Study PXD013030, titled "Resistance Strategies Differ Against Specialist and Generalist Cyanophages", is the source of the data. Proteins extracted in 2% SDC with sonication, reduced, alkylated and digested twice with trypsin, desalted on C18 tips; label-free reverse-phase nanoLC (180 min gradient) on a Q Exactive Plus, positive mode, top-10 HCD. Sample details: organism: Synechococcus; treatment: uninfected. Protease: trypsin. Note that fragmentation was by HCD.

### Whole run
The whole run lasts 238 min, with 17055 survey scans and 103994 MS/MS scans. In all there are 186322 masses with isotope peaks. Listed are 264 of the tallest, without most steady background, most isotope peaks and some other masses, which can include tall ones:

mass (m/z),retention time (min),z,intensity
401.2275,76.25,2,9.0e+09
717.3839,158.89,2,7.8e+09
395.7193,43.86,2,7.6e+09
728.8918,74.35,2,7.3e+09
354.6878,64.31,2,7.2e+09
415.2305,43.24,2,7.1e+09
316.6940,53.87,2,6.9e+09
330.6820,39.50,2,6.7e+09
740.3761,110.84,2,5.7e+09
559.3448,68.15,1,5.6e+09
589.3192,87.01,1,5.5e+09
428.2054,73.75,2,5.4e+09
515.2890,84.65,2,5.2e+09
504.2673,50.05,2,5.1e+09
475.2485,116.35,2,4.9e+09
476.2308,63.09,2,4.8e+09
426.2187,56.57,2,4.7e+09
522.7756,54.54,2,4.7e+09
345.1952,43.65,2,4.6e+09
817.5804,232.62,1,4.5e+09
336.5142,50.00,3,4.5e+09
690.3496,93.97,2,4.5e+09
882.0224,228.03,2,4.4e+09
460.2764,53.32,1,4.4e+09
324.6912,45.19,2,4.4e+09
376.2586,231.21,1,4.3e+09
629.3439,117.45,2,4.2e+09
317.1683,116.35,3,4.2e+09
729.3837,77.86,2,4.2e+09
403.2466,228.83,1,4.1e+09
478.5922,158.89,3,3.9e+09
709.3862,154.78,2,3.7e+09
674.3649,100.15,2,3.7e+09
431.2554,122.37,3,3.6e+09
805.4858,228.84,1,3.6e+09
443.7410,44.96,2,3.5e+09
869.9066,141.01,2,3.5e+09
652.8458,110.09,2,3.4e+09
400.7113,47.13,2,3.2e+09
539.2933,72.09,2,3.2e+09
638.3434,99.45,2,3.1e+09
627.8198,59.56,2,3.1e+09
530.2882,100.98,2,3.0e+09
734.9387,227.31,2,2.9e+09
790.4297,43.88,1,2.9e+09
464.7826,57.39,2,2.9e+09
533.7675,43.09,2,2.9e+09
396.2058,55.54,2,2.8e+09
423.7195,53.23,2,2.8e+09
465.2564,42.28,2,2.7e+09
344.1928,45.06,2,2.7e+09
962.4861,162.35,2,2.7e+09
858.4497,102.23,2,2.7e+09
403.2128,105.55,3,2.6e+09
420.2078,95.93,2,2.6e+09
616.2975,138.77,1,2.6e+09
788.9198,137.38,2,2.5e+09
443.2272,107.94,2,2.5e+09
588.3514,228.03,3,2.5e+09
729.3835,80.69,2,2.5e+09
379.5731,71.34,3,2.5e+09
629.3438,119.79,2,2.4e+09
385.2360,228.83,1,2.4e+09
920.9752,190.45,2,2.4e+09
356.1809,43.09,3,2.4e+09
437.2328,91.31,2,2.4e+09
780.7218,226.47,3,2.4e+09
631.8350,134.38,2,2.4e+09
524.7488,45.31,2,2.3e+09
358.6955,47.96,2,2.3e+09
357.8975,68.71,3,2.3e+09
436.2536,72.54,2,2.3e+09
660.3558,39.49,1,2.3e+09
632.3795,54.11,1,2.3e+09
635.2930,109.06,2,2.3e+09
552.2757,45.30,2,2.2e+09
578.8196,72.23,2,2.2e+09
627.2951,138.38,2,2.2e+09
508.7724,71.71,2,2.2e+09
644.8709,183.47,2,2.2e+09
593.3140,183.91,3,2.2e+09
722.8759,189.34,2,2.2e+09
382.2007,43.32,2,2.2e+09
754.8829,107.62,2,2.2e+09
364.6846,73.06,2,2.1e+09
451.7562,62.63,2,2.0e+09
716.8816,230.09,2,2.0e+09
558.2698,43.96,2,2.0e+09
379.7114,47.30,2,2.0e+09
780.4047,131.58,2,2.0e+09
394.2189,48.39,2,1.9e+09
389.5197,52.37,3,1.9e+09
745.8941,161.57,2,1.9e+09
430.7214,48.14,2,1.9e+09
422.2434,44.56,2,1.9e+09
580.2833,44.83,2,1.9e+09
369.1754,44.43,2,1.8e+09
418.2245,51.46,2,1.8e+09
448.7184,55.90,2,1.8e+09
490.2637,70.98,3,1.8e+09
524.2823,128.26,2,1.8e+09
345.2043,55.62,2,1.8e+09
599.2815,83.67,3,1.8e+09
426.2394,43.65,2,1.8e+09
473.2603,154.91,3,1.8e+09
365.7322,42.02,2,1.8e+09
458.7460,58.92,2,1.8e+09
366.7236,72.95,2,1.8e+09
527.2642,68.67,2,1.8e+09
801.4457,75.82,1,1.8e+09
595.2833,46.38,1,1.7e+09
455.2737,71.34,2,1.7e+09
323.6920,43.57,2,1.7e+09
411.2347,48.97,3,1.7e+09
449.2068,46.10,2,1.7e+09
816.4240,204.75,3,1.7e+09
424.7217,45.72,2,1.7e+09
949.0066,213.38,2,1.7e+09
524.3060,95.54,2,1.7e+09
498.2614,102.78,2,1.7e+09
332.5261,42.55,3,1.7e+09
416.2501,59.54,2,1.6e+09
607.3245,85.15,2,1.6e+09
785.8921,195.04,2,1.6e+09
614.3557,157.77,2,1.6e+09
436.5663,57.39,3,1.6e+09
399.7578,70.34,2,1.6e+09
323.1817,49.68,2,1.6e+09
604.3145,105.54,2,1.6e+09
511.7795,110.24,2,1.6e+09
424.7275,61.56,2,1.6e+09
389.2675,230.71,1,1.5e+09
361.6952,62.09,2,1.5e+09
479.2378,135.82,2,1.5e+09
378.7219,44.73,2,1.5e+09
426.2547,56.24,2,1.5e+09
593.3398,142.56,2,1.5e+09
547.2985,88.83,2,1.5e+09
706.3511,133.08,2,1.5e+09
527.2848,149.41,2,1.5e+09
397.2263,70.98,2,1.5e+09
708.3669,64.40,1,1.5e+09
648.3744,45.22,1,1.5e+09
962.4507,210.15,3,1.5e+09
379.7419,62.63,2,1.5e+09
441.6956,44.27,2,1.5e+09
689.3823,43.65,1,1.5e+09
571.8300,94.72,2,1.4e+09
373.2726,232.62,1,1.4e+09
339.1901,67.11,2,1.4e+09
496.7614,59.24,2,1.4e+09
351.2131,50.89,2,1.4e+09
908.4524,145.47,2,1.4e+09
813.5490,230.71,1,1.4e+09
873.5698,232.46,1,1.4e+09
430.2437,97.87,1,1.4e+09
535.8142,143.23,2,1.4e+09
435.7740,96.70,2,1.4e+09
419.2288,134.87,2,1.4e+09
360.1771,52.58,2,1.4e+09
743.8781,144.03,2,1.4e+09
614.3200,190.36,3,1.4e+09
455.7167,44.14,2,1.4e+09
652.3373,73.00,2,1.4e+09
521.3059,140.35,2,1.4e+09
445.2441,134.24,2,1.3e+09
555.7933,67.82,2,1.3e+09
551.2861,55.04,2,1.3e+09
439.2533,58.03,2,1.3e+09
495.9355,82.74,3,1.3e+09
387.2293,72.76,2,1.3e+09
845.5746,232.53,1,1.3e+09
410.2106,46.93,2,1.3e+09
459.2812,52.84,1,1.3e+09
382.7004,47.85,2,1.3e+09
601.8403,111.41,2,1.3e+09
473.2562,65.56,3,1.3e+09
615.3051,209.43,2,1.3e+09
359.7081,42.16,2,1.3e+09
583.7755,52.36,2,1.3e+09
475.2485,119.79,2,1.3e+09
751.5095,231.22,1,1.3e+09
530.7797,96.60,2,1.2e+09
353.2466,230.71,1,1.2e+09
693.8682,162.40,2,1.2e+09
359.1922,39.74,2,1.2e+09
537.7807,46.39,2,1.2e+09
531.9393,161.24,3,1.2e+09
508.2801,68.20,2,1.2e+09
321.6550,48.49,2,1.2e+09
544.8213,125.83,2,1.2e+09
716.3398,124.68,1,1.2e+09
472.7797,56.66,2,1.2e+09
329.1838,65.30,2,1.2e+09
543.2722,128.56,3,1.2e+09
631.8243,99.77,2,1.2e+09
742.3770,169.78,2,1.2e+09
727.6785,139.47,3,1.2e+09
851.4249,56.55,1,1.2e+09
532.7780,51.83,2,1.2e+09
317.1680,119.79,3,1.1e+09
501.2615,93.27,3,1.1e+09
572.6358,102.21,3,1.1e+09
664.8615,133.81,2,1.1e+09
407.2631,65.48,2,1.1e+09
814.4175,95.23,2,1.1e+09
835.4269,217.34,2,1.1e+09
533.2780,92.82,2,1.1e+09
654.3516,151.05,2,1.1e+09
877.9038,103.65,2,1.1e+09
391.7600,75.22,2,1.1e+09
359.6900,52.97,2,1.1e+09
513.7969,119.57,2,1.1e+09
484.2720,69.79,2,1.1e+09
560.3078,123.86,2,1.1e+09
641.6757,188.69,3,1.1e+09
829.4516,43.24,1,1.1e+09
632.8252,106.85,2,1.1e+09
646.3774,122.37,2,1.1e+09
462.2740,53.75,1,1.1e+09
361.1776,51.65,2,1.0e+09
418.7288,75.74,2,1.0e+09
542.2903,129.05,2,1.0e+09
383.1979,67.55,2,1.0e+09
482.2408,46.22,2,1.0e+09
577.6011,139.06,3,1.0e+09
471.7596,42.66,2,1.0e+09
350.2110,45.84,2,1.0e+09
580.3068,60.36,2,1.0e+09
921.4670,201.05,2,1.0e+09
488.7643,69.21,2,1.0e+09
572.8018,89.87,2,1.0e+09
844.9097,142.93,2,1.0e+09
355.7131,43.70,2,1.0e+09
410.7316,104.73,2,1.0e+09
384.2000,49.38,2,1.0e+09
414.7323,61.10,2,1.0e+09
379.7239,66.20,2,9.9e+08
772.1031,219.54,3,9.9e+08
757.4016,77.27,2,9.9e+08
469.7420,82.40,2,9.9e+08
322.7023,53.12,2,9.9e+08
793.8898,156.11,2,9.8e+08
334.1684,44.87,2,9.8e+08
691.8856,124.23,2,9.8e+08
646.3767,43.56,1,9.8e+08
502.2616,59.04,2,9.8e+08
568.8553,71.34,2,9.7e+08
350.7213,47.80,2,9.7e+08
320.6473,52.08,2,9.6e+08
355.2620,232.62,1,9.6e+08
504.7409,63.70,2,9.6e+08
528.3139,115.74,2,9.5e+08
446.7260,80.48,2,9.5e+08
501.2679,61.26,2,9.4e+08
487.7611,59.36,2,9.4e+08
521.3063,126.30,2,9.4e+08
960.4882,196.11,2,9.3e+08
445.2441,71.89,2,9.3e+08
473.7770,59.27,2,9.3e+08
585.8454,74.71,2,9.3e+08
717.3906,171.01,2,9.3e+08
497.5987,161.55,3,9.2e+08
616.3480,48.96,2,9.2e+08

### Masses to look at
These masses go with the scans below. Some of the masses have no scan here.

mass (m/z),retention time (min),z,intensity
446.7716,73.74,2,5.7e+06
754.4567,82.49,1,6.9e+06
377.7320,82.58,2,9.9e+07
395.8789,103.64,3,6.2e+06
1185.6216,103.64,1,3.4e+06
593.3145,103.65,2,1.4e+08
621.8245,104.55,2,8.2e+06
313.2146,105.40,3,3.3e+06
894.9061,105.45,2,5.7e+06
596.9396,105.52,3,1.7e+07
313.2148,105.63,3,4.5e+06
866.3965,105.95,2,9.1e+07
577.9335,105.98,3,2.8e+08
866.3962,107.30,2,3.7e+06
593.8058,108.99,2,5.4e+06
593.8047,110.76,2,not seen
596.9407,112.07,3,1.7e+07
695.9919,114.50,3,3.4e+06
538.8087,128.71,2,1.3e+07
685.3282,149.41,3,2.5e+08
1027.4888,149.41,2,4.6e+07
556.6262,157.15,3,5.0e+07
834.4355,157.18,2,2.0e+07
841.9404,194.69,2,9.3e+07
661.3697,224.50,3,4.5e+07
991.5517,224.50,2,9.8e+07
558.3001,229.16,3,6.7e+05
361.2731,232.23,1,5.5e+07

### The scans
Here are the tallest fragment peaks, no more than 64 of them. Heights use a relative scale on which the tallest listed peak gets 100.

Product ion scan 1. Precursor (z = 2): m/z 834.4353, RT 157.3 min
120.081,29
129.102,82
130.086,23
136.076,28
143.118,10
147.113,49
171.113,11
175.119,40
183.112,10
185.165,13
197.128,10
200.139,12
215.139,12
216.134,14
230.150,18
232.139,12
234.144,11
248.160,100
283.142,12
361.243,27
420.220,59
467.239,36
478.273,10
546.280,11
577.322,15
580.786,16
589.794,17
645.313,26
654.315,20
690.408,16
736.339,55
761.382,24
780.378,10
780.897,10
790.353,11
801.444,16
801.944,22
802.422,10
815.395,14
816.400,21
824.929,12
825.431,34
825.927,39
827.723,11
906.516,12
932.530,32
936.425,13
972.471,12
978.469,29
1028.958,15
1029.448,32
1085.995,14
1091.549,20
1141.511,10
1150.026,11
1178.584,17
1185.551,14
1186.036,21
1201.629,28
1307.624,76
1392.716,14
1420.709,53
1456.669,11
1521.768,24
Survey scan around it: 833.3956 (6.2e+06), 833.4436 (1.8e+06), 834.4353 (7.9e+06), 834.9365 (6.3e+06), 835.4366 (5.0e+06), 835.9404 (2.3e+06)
Fragment annotation:
120.081,imm F
129.102,y1-H2O
130.086,y1-NH3
136.076,imm Y
147.113,y1
197.128,internal IT-H2O
215.139,internal IT
230.150,y2-H2O
248.160,y2
283.142,a2
361.243,y3
467.239,b3
546.280,b9++
577.322,y5
580.786,b10-H2O++
589.794,b10++
645.313,b11-H2O++
654.315,b11++
690.408,y6
736.339,b6
761.382,b13++
801.444,y7-H2O
802.422,y7-NH3
825.431,parent-H2O++
825.927,parent-NH3++
932.530,y8
978.469,b8
1091.549,b9
1178.584,b10
1201.629,y11
1307.624,b11
1392.716,a12
1420.709,b12
1521.768,b13
Call: YFRPGDIELSEITK
Probability correct: 99%

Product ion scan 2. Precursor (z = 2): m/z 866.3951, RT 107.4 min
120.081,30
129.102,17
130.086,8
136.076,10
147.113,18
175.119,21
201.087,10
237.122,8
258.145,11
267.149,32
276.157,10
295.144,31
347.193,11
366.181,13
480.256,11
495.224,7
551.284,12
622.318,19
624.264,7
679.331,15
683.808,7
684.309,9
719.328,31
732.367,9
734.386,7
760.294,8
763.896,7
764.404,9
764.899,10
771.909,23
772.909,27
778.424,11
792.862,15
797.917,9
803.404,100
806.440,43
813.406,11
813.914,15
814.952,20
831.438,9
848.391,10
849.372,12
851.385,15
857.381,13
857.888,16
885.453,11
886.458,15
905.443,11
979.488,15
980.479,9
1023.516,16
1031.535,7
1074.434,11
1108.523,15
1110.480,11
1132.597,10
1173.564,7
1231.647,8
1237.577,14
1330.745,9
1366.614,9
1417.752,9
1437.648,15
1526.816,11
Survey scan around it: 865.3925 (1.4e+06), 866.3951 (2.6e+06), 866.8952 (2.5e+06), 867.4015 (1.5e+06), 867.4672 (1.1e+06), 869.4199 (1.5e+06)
Fragment annotation:
120.081,imm F
129.102,y1-H2O
130.086,y1-NH3
147.113,y1
201.087,internal AE
258.145,y2-H2O
267.149,a2
276.157,y2
295.144,b2
347.193,y3
366.181,b3
495.224,b4
551.284,y5
622.318,y6
624.264,b5
683.808,y12++
684.309,y12++ iso1
719.328,y13++
792.862,y14++
851.385,y8
857.381,parent-H2O++
857.888,parent-NH3++
979.488,y9
1108.523,y10
1110.480,b9
1237.577,y11
1366.614,y12
1437.648,y13
Call: FFAEEEKNDAGFAEK
Probability correct: 99%

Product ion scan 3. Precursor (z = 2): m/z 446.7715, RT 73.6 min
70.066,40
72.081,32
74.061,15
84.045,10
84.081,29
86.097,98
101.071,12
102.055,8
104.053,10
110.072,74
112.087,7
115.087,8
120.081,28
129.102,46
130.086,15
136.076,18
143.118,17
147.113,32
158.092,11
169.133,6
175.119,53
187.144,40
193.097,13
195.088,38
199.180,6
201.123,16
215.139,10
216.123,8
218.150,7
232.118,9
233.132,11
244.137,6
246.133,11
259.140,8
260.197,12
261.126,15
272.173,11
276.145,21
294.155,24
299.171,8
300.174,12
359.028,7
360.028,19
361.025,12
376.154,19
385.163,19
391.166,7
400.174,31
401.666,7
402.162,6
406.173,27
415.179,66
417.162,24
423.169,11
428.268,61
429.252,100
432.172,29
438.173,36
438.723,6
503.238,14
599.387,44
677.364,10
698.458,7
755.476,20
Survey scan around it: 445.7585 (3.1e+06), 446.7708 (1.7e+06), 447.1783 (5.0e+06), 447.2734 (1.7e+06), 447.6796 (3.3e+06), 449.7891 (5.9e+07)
Fragment annotation:
70.066,imm P
72.081,imm V
74.061,imm T
86.097,imm L/I
110.072,imm H
112.087,imm R-NH3
158.092,y1-NH3
175.119,y1
195.088,b2
276.145,b3-H2O
294.155,b3
599.387,y5
698.458,y6
755.476,y7
Call: HGVPLTLR
Probability correct: 99%

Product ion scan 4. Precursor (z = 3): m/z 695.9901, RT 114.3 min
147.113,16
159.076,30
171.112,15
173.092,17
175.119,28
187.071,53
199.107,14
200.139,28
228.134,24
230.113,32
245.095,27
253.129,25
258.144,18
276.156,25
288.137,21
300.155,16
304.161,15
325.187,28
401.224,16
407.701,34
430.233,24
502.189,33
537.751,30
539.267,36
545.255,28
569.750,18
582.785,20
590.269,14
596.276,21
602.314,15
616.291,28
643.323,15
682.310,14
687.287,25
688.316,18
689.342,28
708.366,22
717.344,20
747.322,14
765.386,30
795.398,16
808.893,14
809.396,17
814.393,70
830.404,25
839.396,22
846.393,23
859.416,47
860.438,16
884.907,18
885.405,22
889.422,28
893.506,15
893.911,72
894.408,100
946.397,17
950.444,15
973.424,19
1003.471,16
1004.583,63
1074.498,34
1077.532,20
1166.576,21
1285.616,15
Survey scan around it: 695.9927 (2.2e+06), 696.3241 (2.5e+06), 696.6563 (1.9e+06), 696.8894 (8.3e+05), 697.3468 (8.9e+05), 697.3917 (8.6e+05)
Fragment annotation:
147.113,y1
159.076,a2
187.071,b2
230.113,internal TAG
258.144,y2-H2O
276.156,y2
300.155,b3
407.701,y8++
545.255,y5
596.276,y16+++
616.291,y6
643.323,y12++
717.344,y7
814.393,y8
839.396,b16-H2O++
884.907,y16-H2O++
885.405,y16-NH3++
893.911,y16++
894.408,y16++ iso1
950.444,y17++
1285.616,y12
Call: GELPEGW[Dioxidation]DKDLPTAGPDEK
Probability correct: 75%
Not ruled out: something unlisted - 25%

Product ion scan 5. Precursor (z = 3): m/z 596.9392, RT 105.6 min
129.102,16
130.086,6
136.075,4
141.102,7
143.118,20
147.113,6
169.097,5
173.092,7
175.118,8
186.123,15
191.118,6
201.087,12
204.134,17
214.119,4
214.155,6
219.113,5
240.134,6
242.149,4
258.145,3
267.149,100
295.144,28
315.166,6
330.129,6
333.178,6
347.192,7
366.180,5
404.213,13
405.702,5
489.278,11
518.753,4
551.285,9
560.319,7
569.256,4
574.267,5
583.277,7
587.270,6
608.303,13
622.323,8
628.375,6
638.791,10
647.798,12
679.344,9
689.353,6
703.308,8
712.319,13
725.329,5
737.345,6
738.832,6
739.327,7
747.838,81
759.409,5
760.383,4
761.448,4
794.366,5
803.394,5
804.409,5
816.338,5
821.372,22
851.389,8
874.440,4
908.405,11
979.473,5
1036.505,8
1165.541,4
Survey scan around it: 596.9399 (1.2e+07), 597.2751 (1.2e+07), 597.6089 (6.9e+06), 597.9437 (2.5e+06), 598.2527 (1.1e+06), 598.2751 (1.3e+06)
Fragment annotation: no ion series assigned
Call: not identified

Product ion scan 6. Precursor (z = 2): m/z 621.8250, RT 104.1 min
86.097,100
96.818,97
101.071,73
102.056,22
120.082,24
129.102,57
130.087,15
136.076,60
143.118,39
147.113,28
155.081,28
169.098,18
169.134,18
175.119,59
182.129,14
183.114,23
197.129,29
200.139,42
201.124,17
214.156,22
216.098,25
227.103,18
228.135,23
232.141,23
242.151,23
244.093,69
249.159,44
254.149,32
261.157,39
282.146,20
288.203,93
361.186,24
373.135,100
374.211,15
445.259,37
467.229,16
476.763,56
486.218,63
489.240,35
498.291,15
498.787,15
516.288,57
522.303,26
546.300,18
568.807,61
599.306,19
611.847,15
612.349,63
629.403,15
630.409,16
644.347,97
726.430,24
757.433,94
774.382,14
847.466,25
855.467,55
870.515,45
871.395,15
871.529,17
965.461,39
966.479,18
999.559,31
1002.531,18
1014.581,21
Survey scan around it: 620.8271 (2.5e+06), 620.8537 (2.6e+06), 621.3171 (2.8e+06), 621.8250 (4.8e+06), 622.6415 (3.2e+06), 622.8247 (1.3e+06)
Fragment annotation:
86.097,imm L/I
101.071,a1
102.056,imm E
175.119,y1
216.098,a2
244.093,b2
373.135,b3
374.211,y3
486.218,b4
516.288,y5
599.306,b5
644.347,y6
757.433,y7
870.515,y8
999.559,y9
Call: [Carbamidomethyl]-ADELLQAAAQR
Probability correct: 70%
Not ruled out: something unlisted - 30%

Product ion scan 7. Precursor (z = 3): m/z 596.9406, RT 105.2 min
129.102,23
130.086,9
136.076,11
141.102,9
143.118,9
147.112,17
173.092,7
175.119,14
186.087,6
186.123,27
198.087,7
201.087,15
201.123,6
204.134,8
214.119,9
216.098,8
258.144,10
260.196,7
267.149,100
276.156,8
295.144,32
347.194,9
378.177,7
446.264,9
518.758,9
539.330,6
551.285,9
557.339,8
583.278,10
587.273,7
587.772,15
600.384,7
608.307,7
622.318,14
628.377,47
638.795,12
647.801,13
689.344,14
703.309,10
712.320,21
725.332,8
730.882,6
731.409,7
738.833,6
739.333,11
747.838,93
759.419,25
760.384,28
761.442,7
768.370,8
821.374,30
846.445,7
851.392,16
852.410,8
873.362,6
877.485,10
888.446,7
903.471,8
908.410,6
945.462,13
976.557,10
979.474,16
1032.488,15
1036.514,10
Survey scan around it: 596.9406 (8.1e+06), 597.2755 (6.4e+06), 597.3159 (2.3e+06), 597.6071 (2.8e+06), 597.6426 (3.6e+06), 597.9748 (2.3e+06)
Relative to scan 2, this peptide measures about 57.02 Da heavier. Shared peaks include that scan's b2, y1, y2, y3, y5, y6 and y8. Shifted by that mass, divided by the ion's charge: that scan's y9 to 1036.514, y12++ to 712.320, y13++ to 747.838, y14++ to 821.374.
Fragment annotation:
129.102,y1-H2O
130.086,y1-NH3
147.112,y1
173.092,internal AE-CO
201.087,internal AE
258.144,y2-H2O
267.149,a2
276.156,y2
295.144,b2
347.194,y3
518.758,y9++
551.285,y5
583.278,y10++
622.318,y6
638.795,y11-H2O++
647.801,y11++
703.309,y12-H2O++
712.320,y12++
738.833,y13-H2O++
739.333,y13-NH3++
747.838,y13++
821.374,y14++
851.392,y8
1036.514,y9
Call: FFAEEEK[Carbamidomethyl]NDAGFAEK
Probability correct: 60%
Not ruled out: FFAEEEKND[Carbamidomethyl]AGFAEK - 10%; something unlisted - 30%
Localization is not certain.

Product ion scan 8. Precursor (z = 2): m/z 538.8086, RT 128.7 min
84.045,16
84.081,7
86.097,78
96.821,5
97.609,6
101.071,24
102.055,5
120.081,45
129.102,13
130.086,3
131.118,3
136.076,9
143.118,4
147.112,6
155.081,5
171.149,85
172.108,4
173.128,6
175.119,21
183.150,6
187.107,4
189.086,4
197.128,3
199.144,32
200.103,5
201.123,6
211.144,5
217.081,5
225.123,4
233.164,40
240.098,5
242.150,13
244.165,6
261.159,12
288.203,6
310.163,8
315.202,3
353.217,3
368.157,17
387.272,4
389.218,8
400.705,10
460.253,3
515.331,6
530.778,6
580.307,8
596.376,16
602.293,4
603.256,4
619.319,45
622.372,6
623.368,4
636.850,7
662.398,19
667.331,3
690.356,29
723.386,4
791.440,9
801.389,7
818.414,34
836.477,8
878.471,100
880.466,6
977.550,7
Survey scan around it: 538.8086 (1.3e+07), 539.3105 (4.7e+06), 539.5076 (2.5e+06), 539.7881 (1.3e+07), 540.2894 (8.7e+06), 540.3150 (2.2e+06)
Fragment annotation:
84.045,imm E-H2O
86.097,imm L/I
101.071,imm Q
102.055,imm E
120.081,imm F
171.149,a2
175.119,y1
187.107,internal VS
189.086,internal SE-CO
199.144,b2
217.081,internal SE
288.203,y2
387.272,y3
515.331,y4
662.398,y5
791.440,y6
878.471,y7
977.550,y8
Call: VVSEFQVLR
Probability correct: 99%
Further peaks fit a co-eluting peptide: FLQAPAFER, charge 2, m/z 539.79; its peaks: b2 261.159, b3 389.218, b4 460.253, y5 619.319, y6 690.356, y7 818.414

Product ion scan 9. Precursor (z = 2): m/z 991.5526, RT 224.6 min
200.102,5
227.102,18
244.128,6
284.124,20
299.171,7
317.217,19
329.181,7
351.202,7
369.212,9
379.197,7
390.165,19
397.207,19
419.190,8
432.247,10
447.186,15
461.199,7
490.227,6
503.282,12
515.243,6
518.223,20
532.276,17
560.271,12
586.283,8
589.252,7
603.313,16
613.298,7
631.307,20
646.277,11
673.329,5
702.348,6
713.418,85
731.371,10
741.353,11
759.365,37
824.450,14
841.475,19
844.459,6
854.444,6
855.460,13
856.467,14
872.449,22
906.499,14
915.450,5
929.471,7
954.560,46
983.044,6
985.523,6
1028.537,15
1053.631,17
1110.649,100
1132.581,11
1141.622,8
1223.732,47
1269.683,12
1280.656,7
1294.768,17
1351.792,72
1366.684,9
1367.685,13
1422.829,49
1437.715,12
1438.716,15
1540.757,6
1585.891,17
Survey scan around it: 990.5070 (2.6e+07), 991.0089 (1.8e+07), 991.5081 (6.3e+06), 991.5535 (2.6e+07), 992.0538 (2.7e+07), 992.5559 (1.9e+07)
Fragment annotation:
200.102,internal AGA
227.102,internal PE
284.124,internal GPE
299.171,internal GALG
317.217,y3
369.212,a4
379.197,b4-H2O
390.165,internal PEY
397.207,b4
432.247,y4
447.186,internal GPEY
461.199,internal PEYA
503.282,y5
518.223,internal PEYAG
532.276,a5
560.271,b5
603.313,a6
613.298,b6-H2O
631.307,b6
713.418,y7
731.371,a8
741.353,b8-H2O
759.365,b8
824.450,y8-NH3
841.475,y8
844.459,a9
854.444,b9-H2O
872.449,b9
906.499,y18++
929.471,b10
954.560,y9
983.044,parent-NH3++
1028.537,b11
1053.631,y10
1110.649,y11
1141.622,b12
1223.732,y12
1269.683,b13
1294.768,y13
1351.792,y14
1422.829,y15
1585.891,y16
Call: IGPEYAGALGVLQPLADGLK
Probability correct: 99%

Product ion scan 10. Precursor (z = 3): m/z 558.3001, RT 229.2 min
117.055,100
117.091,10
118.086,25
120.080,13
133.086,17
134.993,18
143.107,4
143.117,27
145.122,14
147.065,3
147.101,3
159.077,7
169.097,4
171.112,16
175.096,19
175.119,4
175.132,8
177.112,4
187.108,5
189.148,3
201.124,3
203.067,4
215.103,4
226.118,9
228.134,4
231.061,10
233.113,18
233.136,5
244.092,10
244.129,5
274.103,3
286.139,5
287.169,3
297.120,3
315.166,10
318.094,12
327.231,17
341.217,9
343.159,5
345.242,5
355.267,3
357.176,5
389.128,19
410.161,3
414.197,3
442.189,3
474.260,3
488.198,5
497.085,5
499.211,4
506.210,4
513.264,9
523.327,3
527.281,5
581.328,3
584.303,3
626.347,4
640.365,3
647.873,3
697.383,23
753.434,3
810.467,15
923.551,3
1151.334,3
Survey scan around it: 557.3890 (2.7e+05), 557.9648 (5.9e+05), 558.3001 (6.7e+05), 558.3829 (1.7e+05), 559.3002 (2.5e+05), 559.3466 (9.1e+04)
Fragment annotation:
118.086,y1
143.117,a2
171.112,b2
215.103,y2-H2O
226.118,internal GSV-H2O
233.113,y2
244.129,internal GSV
274.103,internal ASD
286.139,b3
315.166,internal GSVA
318.094,internal SDD
341.217,internal QVL
343.159,internal DQV
357.176,internal LDQ
389.128,internal ASDD
414.197,b4
488.198,y5-H2O
506.210,y5
513.264,b5
626.347,b6
697.383,b7
810.467,b8
923.551,b9
Call: GLDQVLALLGSVASDDV as its M+1 isotope
Probability correct: 99%

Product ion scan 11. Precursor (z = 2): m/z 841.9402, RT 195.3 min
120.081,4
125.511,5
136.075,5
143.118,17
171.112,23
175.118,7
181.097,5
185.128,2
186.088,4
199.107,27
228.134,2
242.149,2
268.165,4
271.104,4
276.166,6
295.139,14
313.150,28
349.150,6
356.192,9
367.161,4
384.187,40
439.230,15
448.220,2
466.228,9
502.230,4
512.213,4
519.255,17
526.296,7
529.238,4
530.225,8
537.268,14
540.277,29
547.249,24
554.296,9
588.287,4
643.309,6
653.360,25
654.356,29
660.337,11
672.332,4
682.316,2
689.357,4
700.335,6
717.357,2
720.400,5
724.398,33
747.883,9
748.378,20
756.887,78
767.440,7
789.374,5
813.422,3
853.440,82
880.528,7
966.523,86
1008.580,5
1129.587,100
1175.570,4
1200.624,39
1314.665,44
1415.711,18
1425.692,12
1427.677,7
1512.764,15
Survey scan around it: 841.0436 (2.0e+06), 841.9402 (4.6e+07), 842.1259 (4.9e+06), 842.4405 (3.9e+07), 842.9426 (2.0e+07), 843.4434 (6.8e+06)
Fragment annotation:
136.075,imm Y
143.118,a2
171.112,b2
175.118,y1
181.097,internal PT-H2O
185.128,internal AL
186.088,internal NA
199.107,internal PT
268.165,b3
276.166,y2
295.139,internal PTN-H2O
313.150,internal PTN
349.150,internal NAY
384.187,internal PTNA
439.230,y3
466.228,b5-NH3
526.296,a6
537.268,b6-NH3
540.277,y4
547.249,internal PTNAY
554.296,b6
653.360,y5
660.337,internal PTNAYI
689.357,a7
700.335,b7-NH3
717.357,b7
724.398,y6
747.883,y13-H2O++
748.378,y13-NH3++
756.887,y13++
813.422,y14++
853.440,y7
966.523,y8
1129.587,y9
1200.624,y10
1314.665,y11
1415.711,y12
1512.764,y13
Call: GLPTNAYIEALTYTR
Probability correct: 99%

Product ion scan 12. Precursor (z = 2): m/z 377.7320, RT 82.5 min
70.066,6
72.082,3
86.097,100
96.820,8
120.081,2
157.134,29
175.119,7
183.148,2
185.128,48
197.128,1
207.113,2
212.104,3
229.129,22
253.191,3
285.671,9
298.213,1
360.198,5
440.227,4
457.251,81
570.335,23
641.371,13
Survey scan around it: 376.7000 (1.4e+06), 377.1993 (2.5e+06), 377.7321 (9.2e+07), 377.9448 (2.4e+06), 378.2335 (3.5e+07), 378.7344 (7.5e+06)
Fragment annotation:
70.066,imm P
86.097,imm L/I
157.134,a2
175.119,y1
185.128,b2
212.104,internal PN
229.129,y4++
285.671,y5++
298.213,b3
360.198,y3
440.227,y4-NH3
457.251,y4
570.335,y5
641.371,y6
Call: LALPNAR
Probability correct: 99%

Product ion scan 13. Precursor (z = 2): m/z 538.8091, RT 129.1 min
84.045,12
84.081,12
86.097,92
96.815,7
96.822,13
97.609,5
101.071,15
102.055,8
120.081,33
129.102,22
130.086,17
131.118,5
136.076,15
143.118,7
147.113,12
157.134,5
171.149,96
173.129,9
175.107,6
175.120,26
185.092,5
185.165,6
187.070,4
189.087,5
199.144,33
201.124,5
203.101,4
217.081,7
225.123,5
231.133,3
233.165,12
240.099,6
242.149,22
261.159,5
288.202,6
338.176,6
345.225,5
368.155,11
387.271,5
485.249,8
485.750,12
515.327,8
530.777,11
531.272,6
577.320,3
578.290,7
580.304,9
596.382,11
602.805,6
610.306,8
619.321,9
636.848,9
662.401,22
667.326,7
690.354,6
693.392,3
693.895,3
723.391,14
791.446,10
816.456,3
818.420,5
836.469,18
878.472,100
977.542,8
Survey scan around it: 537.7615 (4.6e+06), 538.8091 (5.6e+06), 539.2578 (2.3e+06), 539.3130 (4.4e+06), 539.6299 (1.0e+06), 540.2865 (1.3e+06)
Same precursor as scan 8 and at about the same time. Recurring here: scan 8's y1, y2, y3, y4, y5, y6, y7 and y8.
Fragment annotation:
84.045,imm E-H2O
86.097,imm L/I
101.071,imm Q
102.055,imm E
120.081,imm F
171.149,a2
175.120,y1
189.087,internal SE-CO
199.144,b2
217.081,internal SE
288.202,y2
387.271,y3
515.327,y4
662.401,y5
690.354,b6
791.446,y6
878.472,y7
977.542,y8
Call: VVSEFQVLR
Probability correct: 99%

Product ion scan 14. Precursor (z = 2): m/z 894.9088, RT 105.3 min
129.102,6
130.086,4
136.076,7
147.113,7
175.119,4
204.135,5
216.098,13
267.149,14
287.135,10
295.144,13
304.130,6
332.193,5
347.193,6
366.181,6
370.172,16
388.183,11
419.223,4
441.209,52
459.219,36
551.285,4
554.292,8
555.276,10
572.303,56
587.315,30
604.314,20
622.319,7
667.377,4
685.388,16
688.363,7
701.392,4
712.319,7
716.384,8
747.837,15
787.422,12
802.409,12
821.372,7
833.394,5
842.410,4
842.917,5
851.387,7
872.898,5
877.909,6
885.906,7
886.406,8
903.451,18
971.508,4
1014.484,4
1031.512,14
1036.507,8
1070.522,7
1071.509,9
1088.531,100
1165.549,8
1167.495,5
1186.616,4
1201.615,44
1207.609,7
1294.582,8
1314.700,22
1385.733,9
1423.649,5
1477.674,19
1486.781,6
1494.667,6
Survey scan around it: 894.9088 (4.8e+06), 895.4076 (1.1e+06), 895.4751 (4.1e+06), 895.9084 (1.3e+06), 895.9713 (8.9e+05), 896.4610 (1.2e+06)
Compared with scan 2, the neutral mass is about 57.03 Da heavier. Shared peaks include scan 2's b2, b3, y1, y3, y5, y6 and y8. Shifted by that mass, divided by the ion's charge: that scan's b9 to 1167.495, y9 to 1036.507, y10 to 1165.549, y11 to 1294.582, y12++ to 712.319.
Fragment annotation:
129.102,y1-H2O
130.086,y1-NH3
147.113,y1
267.149,a2
295.144,b2
347.193,y3
366.181,b3
551.285,y5
604.314,y6-H2O
622.319,y6
712.319,y12++
747.837,y13++
821.372,y14++
851.387,y8
885.906,parent-H2O++
886.406,parent-H2O++ iso1
1036.507,y9
1165.549,y10
1167.495,b9
1294.582,y11
1494.667,y13
Call: FFAEEEK[Carbamidomethyl]NDAGFAEK
Probability correct: 70%
Not ruled out: something unlisted - 30%

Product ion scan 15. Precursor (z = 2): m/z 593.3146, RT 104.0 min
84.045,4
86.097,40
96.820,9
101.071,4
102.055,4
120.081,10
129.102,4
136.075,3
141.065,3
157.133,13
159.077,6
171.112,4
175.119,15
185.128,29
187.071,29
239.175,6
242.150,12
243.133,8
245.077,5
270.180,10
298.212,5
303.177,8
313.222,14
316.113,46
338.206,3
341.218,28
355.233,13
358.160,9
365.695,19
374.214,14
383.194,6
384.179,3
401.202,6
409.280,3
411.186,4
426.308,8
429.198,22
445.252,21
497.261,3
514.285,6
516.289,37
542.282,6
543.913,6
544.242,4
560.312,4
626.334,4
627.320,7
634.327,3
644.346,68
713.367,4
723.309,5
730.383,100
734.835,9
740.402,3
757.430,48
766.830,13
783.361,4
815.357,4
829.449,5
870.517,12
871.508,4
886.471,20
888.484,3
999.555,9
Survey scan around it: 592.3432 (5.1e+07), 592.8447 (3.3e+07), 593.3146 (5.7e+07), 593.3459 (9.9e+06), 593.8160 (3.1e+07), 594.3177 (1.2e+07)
Fragment annotation:
84.045,imm E-H2O
86.097,imm L/I
101.071,imm Q
102.055,imm E
159.077,a2
175.119,y1
187.071,b2
242.150,internal LQ
243.133,internal EL
245.077,internal DE
303.177,y2
316.113,b3
355.233,internal LLQ
358.160,internal DEL
374.214,y3
401.202,a4
411.186,b4-H2O
429.198,b4
445.252,y4
514.285,a5
516.289,y5
542.282,b5
627.320,y6-NH3
644.346,y6
740.402,y7-NH3
757.430,y7
870.517,y8
999.555,y9
Call: ADELLQAAAQR
Probability correct: 99%

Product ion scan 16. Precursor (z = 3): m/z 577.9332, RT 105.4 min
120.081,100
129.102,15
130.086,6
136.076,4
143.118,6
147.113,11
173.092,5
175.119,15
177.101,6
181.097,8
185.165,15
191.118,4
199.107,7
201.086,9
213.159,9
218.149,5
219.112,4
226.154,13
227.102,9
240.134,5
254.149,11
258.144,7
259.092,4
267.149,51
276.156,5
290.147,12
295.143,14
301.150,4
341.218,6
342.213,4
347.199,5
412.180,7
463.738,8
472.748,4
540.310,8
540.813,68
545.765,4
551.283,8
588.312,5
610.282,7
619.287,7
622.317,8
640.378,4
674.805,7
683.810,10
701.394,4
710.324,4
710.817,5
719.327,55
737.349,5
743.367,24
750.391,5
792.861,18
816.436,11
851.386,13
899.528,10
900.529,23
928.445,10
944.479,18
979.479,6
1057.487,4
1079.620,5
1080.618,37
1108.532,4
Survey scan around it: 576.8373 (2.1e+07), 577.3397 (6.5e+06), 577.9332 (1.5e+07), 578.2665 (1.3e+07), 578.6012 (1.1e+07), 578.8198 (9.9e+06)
Same neutral mass as scan 2, in a different charge state, but 2 min earlier. Recurring here: scan 2's y5, y6, y8, y9, y10, y12++, y13++ and y14++.
Fragment annotation:
120.081,imm F
129.102,y1-H2O
130.086,y1-NH3
147.113,y1
173.092,internal AE-CO
191.118,internal FA-CO
201.086,internal AE
219.112,internal FA
258.144,y2-H2O
259.092,internal EE
267.149,a2
276.156,y2
295.143,b2
347.199,y3
545.765,y10-H2O++
551.283,y5
610.282,y11-H2O++
619.287,y11++
622.317,y6
674.805,y12-H2O++
683.810,y12++
710.324,y13-H2O++
710.817,y13-NH3++
719.327,y13++
737.349,y7
792.861,y14++
851.386,y8
979.479,y9
1108.532,y10
Call: FFAEEEKNDAGFAEK
Probability correct: 99%

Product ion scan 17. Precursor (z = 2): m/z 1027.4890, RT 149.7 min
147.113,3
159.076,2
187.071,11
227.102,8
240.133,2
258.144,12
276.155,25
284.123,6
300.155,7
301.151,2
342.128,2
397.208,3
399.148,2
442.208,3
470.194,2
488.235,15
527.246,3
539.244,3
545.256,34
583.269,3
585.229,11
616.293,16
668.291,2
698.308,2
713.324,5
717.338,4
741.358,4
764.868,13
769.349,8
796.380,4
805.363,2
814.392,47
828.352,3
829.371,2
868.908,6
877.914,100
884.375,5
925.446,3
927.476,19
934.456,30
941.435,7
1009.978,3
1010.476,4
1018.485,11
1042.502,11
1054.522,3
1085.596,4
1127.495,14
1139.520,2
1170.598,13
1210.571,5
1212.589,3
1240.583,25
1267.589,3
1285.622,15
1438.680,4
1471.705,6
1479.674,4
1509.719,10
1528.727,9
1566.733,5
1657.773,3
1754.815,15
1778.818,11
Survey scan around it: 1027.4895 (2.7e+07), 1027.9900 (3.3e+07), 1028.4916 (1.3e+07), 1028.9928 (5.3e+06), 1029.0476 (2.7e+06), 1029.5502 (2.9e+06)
Fragment annotation:
147.113,y1
159.076,a2
187.071,b2
227.102,internal PE
258.144,y2-H2O
276.155,y2
284.123,internal PEG
300.155,b3
342.128,internal PDE
397.208,b4
399.148,internal GPDE
488.235,y4
527.246,y5-H2O
539.244,internal PTAGPD
545.256,y5
583.269,b6
585.229,internal PEGWD
616.293,y6
713.324,internal PEGWDK
717.338,y7
741.358,a7
764.868,y14++
769.349,b7
796.380,y8-H2O
814.392,y8
868.908,y16-H2O++
877.914,y16++
884.375,b8
925.446,y17-H2O++
927.476,y9
934.456,y17++
1018.485,parent-H2O++
1042.502,y10
1127.495,b10
1170.598,y11
1212.589,a11
1240.583,b11
1285.622,y12
1438.680,b13
1471.705,y13
1509.719,b14
1528.727,y14
1566.733,b15
1657.773,y15
1754.815,y16
1778.818,b17
Call: GELPEGWDKDLPTAGPDEK
Probability correct: 99%

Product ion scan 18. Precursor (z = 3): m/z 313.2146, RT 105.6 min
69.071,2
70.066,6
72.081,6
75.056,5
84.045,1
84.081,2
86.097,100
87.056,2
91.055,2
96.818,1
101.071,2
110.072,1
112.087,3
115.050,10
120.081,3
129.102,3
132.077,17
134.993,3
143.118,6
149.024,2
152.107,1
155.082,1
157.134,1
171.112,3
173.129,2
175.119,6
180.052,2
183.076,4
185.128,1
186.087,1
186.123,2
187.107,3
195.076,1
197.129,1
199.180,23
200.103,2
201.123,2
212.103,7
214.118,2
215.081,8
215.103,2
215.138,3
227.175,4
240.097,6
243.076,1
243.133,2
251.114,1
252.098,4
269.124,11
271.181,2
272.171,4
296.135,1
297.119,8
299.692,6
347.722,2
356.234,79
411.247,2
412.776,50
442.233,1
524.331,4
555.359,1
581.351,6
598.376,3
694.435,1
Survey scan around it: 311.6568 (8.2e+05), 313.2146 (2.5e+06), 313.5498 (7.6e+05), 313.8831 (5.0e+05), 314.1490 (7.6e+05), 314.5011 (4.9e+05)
Fragment annotation:
70.066,imm P
86.097,imm L/I
112.087,imm R-NH3
143.118,internal IG-CO
171.112,internal IG
175.119,y1
199.180,a2
227.175,b2
271.181,y4++
272.171,y2
299.692,y5++
347.722,y6-NH3++
356.234,y6++
411.247,y3-NH3
412.776,y7++
524.331,y4-NH3
581.351,y5-NH3
598.376,y5
694.435,y6-NH3
Call: LLIGLRPR
Probability correct: 99%

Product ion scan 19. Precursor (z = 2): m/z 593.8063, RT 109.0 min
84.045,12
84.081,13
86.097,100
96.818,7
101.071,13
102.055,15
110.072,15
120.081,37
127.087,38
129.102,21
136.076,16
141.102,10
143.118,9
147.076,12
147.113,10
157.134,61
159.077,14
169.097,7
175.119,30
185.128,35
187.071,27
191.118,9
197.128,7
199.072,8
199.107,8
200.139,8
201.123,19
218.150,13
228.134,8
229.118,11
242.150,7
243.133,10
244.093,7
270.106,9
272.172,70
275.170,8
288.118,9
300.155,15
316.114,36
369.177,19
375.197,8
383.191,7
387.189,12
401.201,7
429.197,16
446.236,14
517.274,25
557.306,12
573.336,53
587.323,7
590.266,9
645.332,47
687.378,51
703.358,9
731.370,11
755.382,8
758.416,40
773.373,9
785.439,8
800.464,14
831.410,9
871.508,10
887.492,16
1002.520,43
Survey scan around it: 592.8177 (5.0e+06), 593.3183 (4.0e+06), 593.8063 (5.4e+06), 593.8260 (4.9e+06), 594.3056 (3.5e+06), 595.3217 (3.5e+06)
Compared with scan 15, this peptide measures about 0.98 Da heavier. The peaks in common include that scan's b2, b3, b4 and y1. Moved by the same mass: scan 15's y3 to 375.197, y4 to 446.236, y5 to 517.274, y6 to 645.332, y7 to 758.416.
Fragment annotation:
84.045,imm E-H2O
86.097,imm L/I
101.071,imm Q
102.055,imm E
159.077,a2
175.119,y1
187.071,b2
288.118,a3
316.114,b3
375.197,y3
401.201,a4
429.197,b4
446.236,y4
517.274,y5
645.332,y6
758.416,y7
871.508,y8
Call: ADELLQAAAQ[Deamidated]R
Probability correct: 98%

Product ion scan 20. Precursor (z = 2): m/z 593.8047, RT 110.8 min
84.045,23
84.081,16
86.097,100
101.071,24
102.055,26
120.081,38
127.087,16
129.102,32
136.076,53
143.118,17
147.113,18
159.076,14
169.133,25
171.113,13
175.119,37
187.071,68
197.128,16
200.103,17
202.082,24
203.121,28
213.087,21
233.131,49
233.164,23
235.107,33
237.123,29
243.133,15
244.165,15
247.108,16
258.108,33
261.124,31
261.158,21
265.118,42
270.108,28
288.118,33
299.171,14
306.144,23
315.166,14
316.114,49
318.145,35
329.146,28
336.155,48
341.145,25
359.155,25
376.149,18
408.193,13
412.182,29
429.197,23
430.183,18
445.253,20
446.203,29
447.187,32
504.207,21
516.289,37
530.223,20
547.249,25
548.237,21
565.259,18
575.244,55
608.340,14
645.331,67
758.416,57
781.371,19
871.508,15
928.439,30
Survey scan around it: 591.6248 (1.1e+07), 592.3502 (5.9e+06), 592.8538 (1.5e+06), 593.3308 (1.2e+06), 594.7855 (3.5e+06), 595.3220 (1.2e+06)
Same precursor as scan 19, but 2 min later. A modification may sit on another residue here, which would move the fragments between the two sites. Recurring here: that scan's b2, b3, b4, y1, y6, y7 and y8.
Fragment annotation:
84.045,imm E-H2O
86.097,imm L/I
101.071,imm Q
102.055,imm E
159.076,a2
175.119,y1
187.071,b2
288.118,a3
316.114,b3
429.197,b4
445.253,y4
516.289,y5
645.331,y6
758.416,y7
871.508,y8
Call: ADELLQ[Deamidated]AAAQR
Probability correct: 99%

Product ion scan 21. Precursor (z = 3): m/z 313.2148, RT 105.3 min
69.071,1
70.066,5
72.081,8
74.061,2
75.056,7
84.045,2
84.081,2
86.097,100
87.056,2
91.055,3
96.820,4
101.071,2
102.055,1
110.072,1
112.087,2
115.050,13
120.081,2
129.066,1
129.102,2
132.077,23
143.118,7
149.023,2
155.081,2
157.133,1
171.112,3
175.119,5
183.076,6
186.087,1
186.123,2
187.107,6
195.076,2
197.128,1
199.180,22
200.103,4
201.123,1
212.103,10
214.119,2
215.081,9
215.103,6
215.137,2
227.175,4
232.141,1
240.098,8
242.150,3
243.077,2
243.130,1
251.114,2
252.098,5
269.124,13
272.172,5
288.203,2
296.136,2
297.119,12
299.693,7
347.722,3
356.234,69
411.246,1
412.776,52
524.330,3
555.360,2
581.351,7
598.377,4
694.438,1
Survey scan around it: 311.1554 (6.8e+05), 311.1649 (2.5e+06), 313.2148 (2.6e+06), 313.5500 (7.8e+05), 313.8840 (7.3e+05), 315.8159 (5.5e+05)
Same precursor as scan 18 and at about the same time. Recurring here: that scan's b2, y1, y2, y5, y5++, y6++ and y7++.
Fragment annotation:
70.066,imm P
86.097,imm L/I
112.087,imm R-NH3
143.118,internal IG-CO
171.112,internal IG
175.119,y1
199.180,a2
227.175,b2
272.172,y2
299.693,y5++
347.722,y6-NH3++
356.234,y6++
411.246,y3-NH3
412.776,y7++
524.330,y4-NH3
581.351,y5-NH3
598.377,y5
694.438,y6-NH3
Call: LLIGLRPR
Probability correct: 99%

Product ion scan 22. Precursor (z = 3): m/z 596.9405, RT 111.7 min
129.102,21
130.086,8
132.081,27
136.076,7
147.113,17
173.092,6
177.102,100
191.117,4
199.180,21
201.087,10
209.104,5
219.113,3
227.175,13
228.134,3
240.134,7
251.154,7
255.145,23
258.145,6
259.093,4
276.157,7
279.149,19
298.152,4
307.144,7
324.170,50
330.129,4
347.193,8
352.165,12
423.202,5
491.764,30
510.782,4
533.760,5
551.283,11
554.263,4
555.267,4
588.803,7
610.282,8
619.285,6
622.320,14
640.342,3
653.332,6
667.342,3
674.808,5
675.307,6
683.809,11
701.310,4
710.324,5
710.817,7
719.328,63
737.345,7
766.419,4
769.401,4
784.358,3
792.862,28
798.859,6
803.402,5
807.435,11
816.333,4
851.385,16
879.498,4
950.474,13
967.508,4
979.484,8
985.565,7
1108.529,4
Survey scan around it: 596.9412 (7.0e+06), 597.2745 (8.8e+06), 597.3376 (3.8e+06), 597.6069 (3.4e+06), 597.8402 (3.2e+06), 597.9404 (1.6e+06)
Compared with scan 16, this peptide measures about 57.02 Da heavier. Recurring here: that scan's y7, y8, y9, y10, y11++, y12++, y13++ and y14++. Moved by the same mass: that scan's b2 to 352.165.
Fragment annotation:
129.102,y1-H2O
130.086,y1-NH3
147.113,y1
173.092,internal AE-CO
177.102,a1
191.117,internal FA-CO
201.087,internal AE
219.113,internal FA
258.145,y2-H2O
259.093,internal EE
276.157,y2
324.170,a2
330.129,internal AEE
347.193,y3
352.165,b2
423.202,b3
551.283,y5
610.282,y11-H2O++
619.285,y11++
622.320,y6
674.808,y12-H2O++
675.307,y12-H2O++ iso1
683.809,y12++
710.324,y13-H2O++
710.817,y13-NH3++
719.328,y13++
737.345,y7
792.862,y14++
851.385,y8
979.484,y9
1108.529,y10
Call: [Carbamidomethyl]-FFAEEEKNDAGFAEK
Probability correct: 85%
Not ruled out: something unlisted - 15%

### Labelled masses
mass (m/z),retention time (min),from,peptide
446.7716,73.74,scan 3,HGVPLTLR
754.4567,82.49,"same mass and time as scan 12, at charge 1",LALPNAR
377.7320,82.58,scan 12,LALPNAR
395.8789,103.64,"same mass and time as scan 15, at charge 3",ADELLQAAAQR
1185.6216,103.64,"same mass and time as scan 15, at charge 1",ADELLQAAAQR
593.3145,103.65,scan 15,ADELLQAAAQR
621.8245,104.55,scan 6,[Carbamidomethyl]-ADELLQAAAQR (uncertain)
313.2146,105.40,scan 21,LLIGLRPR
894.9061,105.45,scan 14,FFAEEEK[Carbamidomethyl]NDAGFAEK (uncertain)
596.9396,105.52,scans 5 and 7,FFAEEEK[Carbamidomethyl]NDAGFAEK (uncertain)
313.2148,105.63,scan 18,LLIGLRPR
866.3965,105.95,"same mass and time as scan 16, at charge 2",FFAEEEKNDAGFAEK
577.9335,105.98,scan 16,FFAEEEKNDAGFAEK
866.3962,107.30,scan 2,FFAEEEKNDAGFAEK
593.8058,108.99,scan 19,ADELLQAAAQ[Deamidated]R
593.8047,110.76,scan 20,ADELLQ[Deamidated]AAAQR
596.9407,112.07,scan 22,[Carbamidomethyl]-FFAEEEKNDAGFAEK
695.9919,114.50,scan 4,GELPEGW[Dioxidation]DKDLPTAGPDEK (uncertain)
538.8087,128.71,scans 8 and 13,VVSEFQVLR
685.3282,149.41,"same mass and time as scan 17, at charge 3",GELPEGWDKDLPTAGPDEK
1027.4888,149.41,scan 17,GELPEGWDKDLPTAGPDEK
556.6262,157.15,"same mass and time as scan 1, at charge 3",YFRPGDIELSEITK
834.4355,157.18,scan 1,YFRPGDIELSEITK
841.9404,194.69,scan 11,GLPTNAYIEALTYTR
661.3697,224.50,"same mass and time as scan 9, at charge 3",IGPEYAGALGVLQPLADGLK
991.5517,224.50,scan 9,IGPEYAGALGVLQPLADGLK
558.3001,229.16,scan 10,GLDQVLALLGSVASDDV as its M+1 isotope
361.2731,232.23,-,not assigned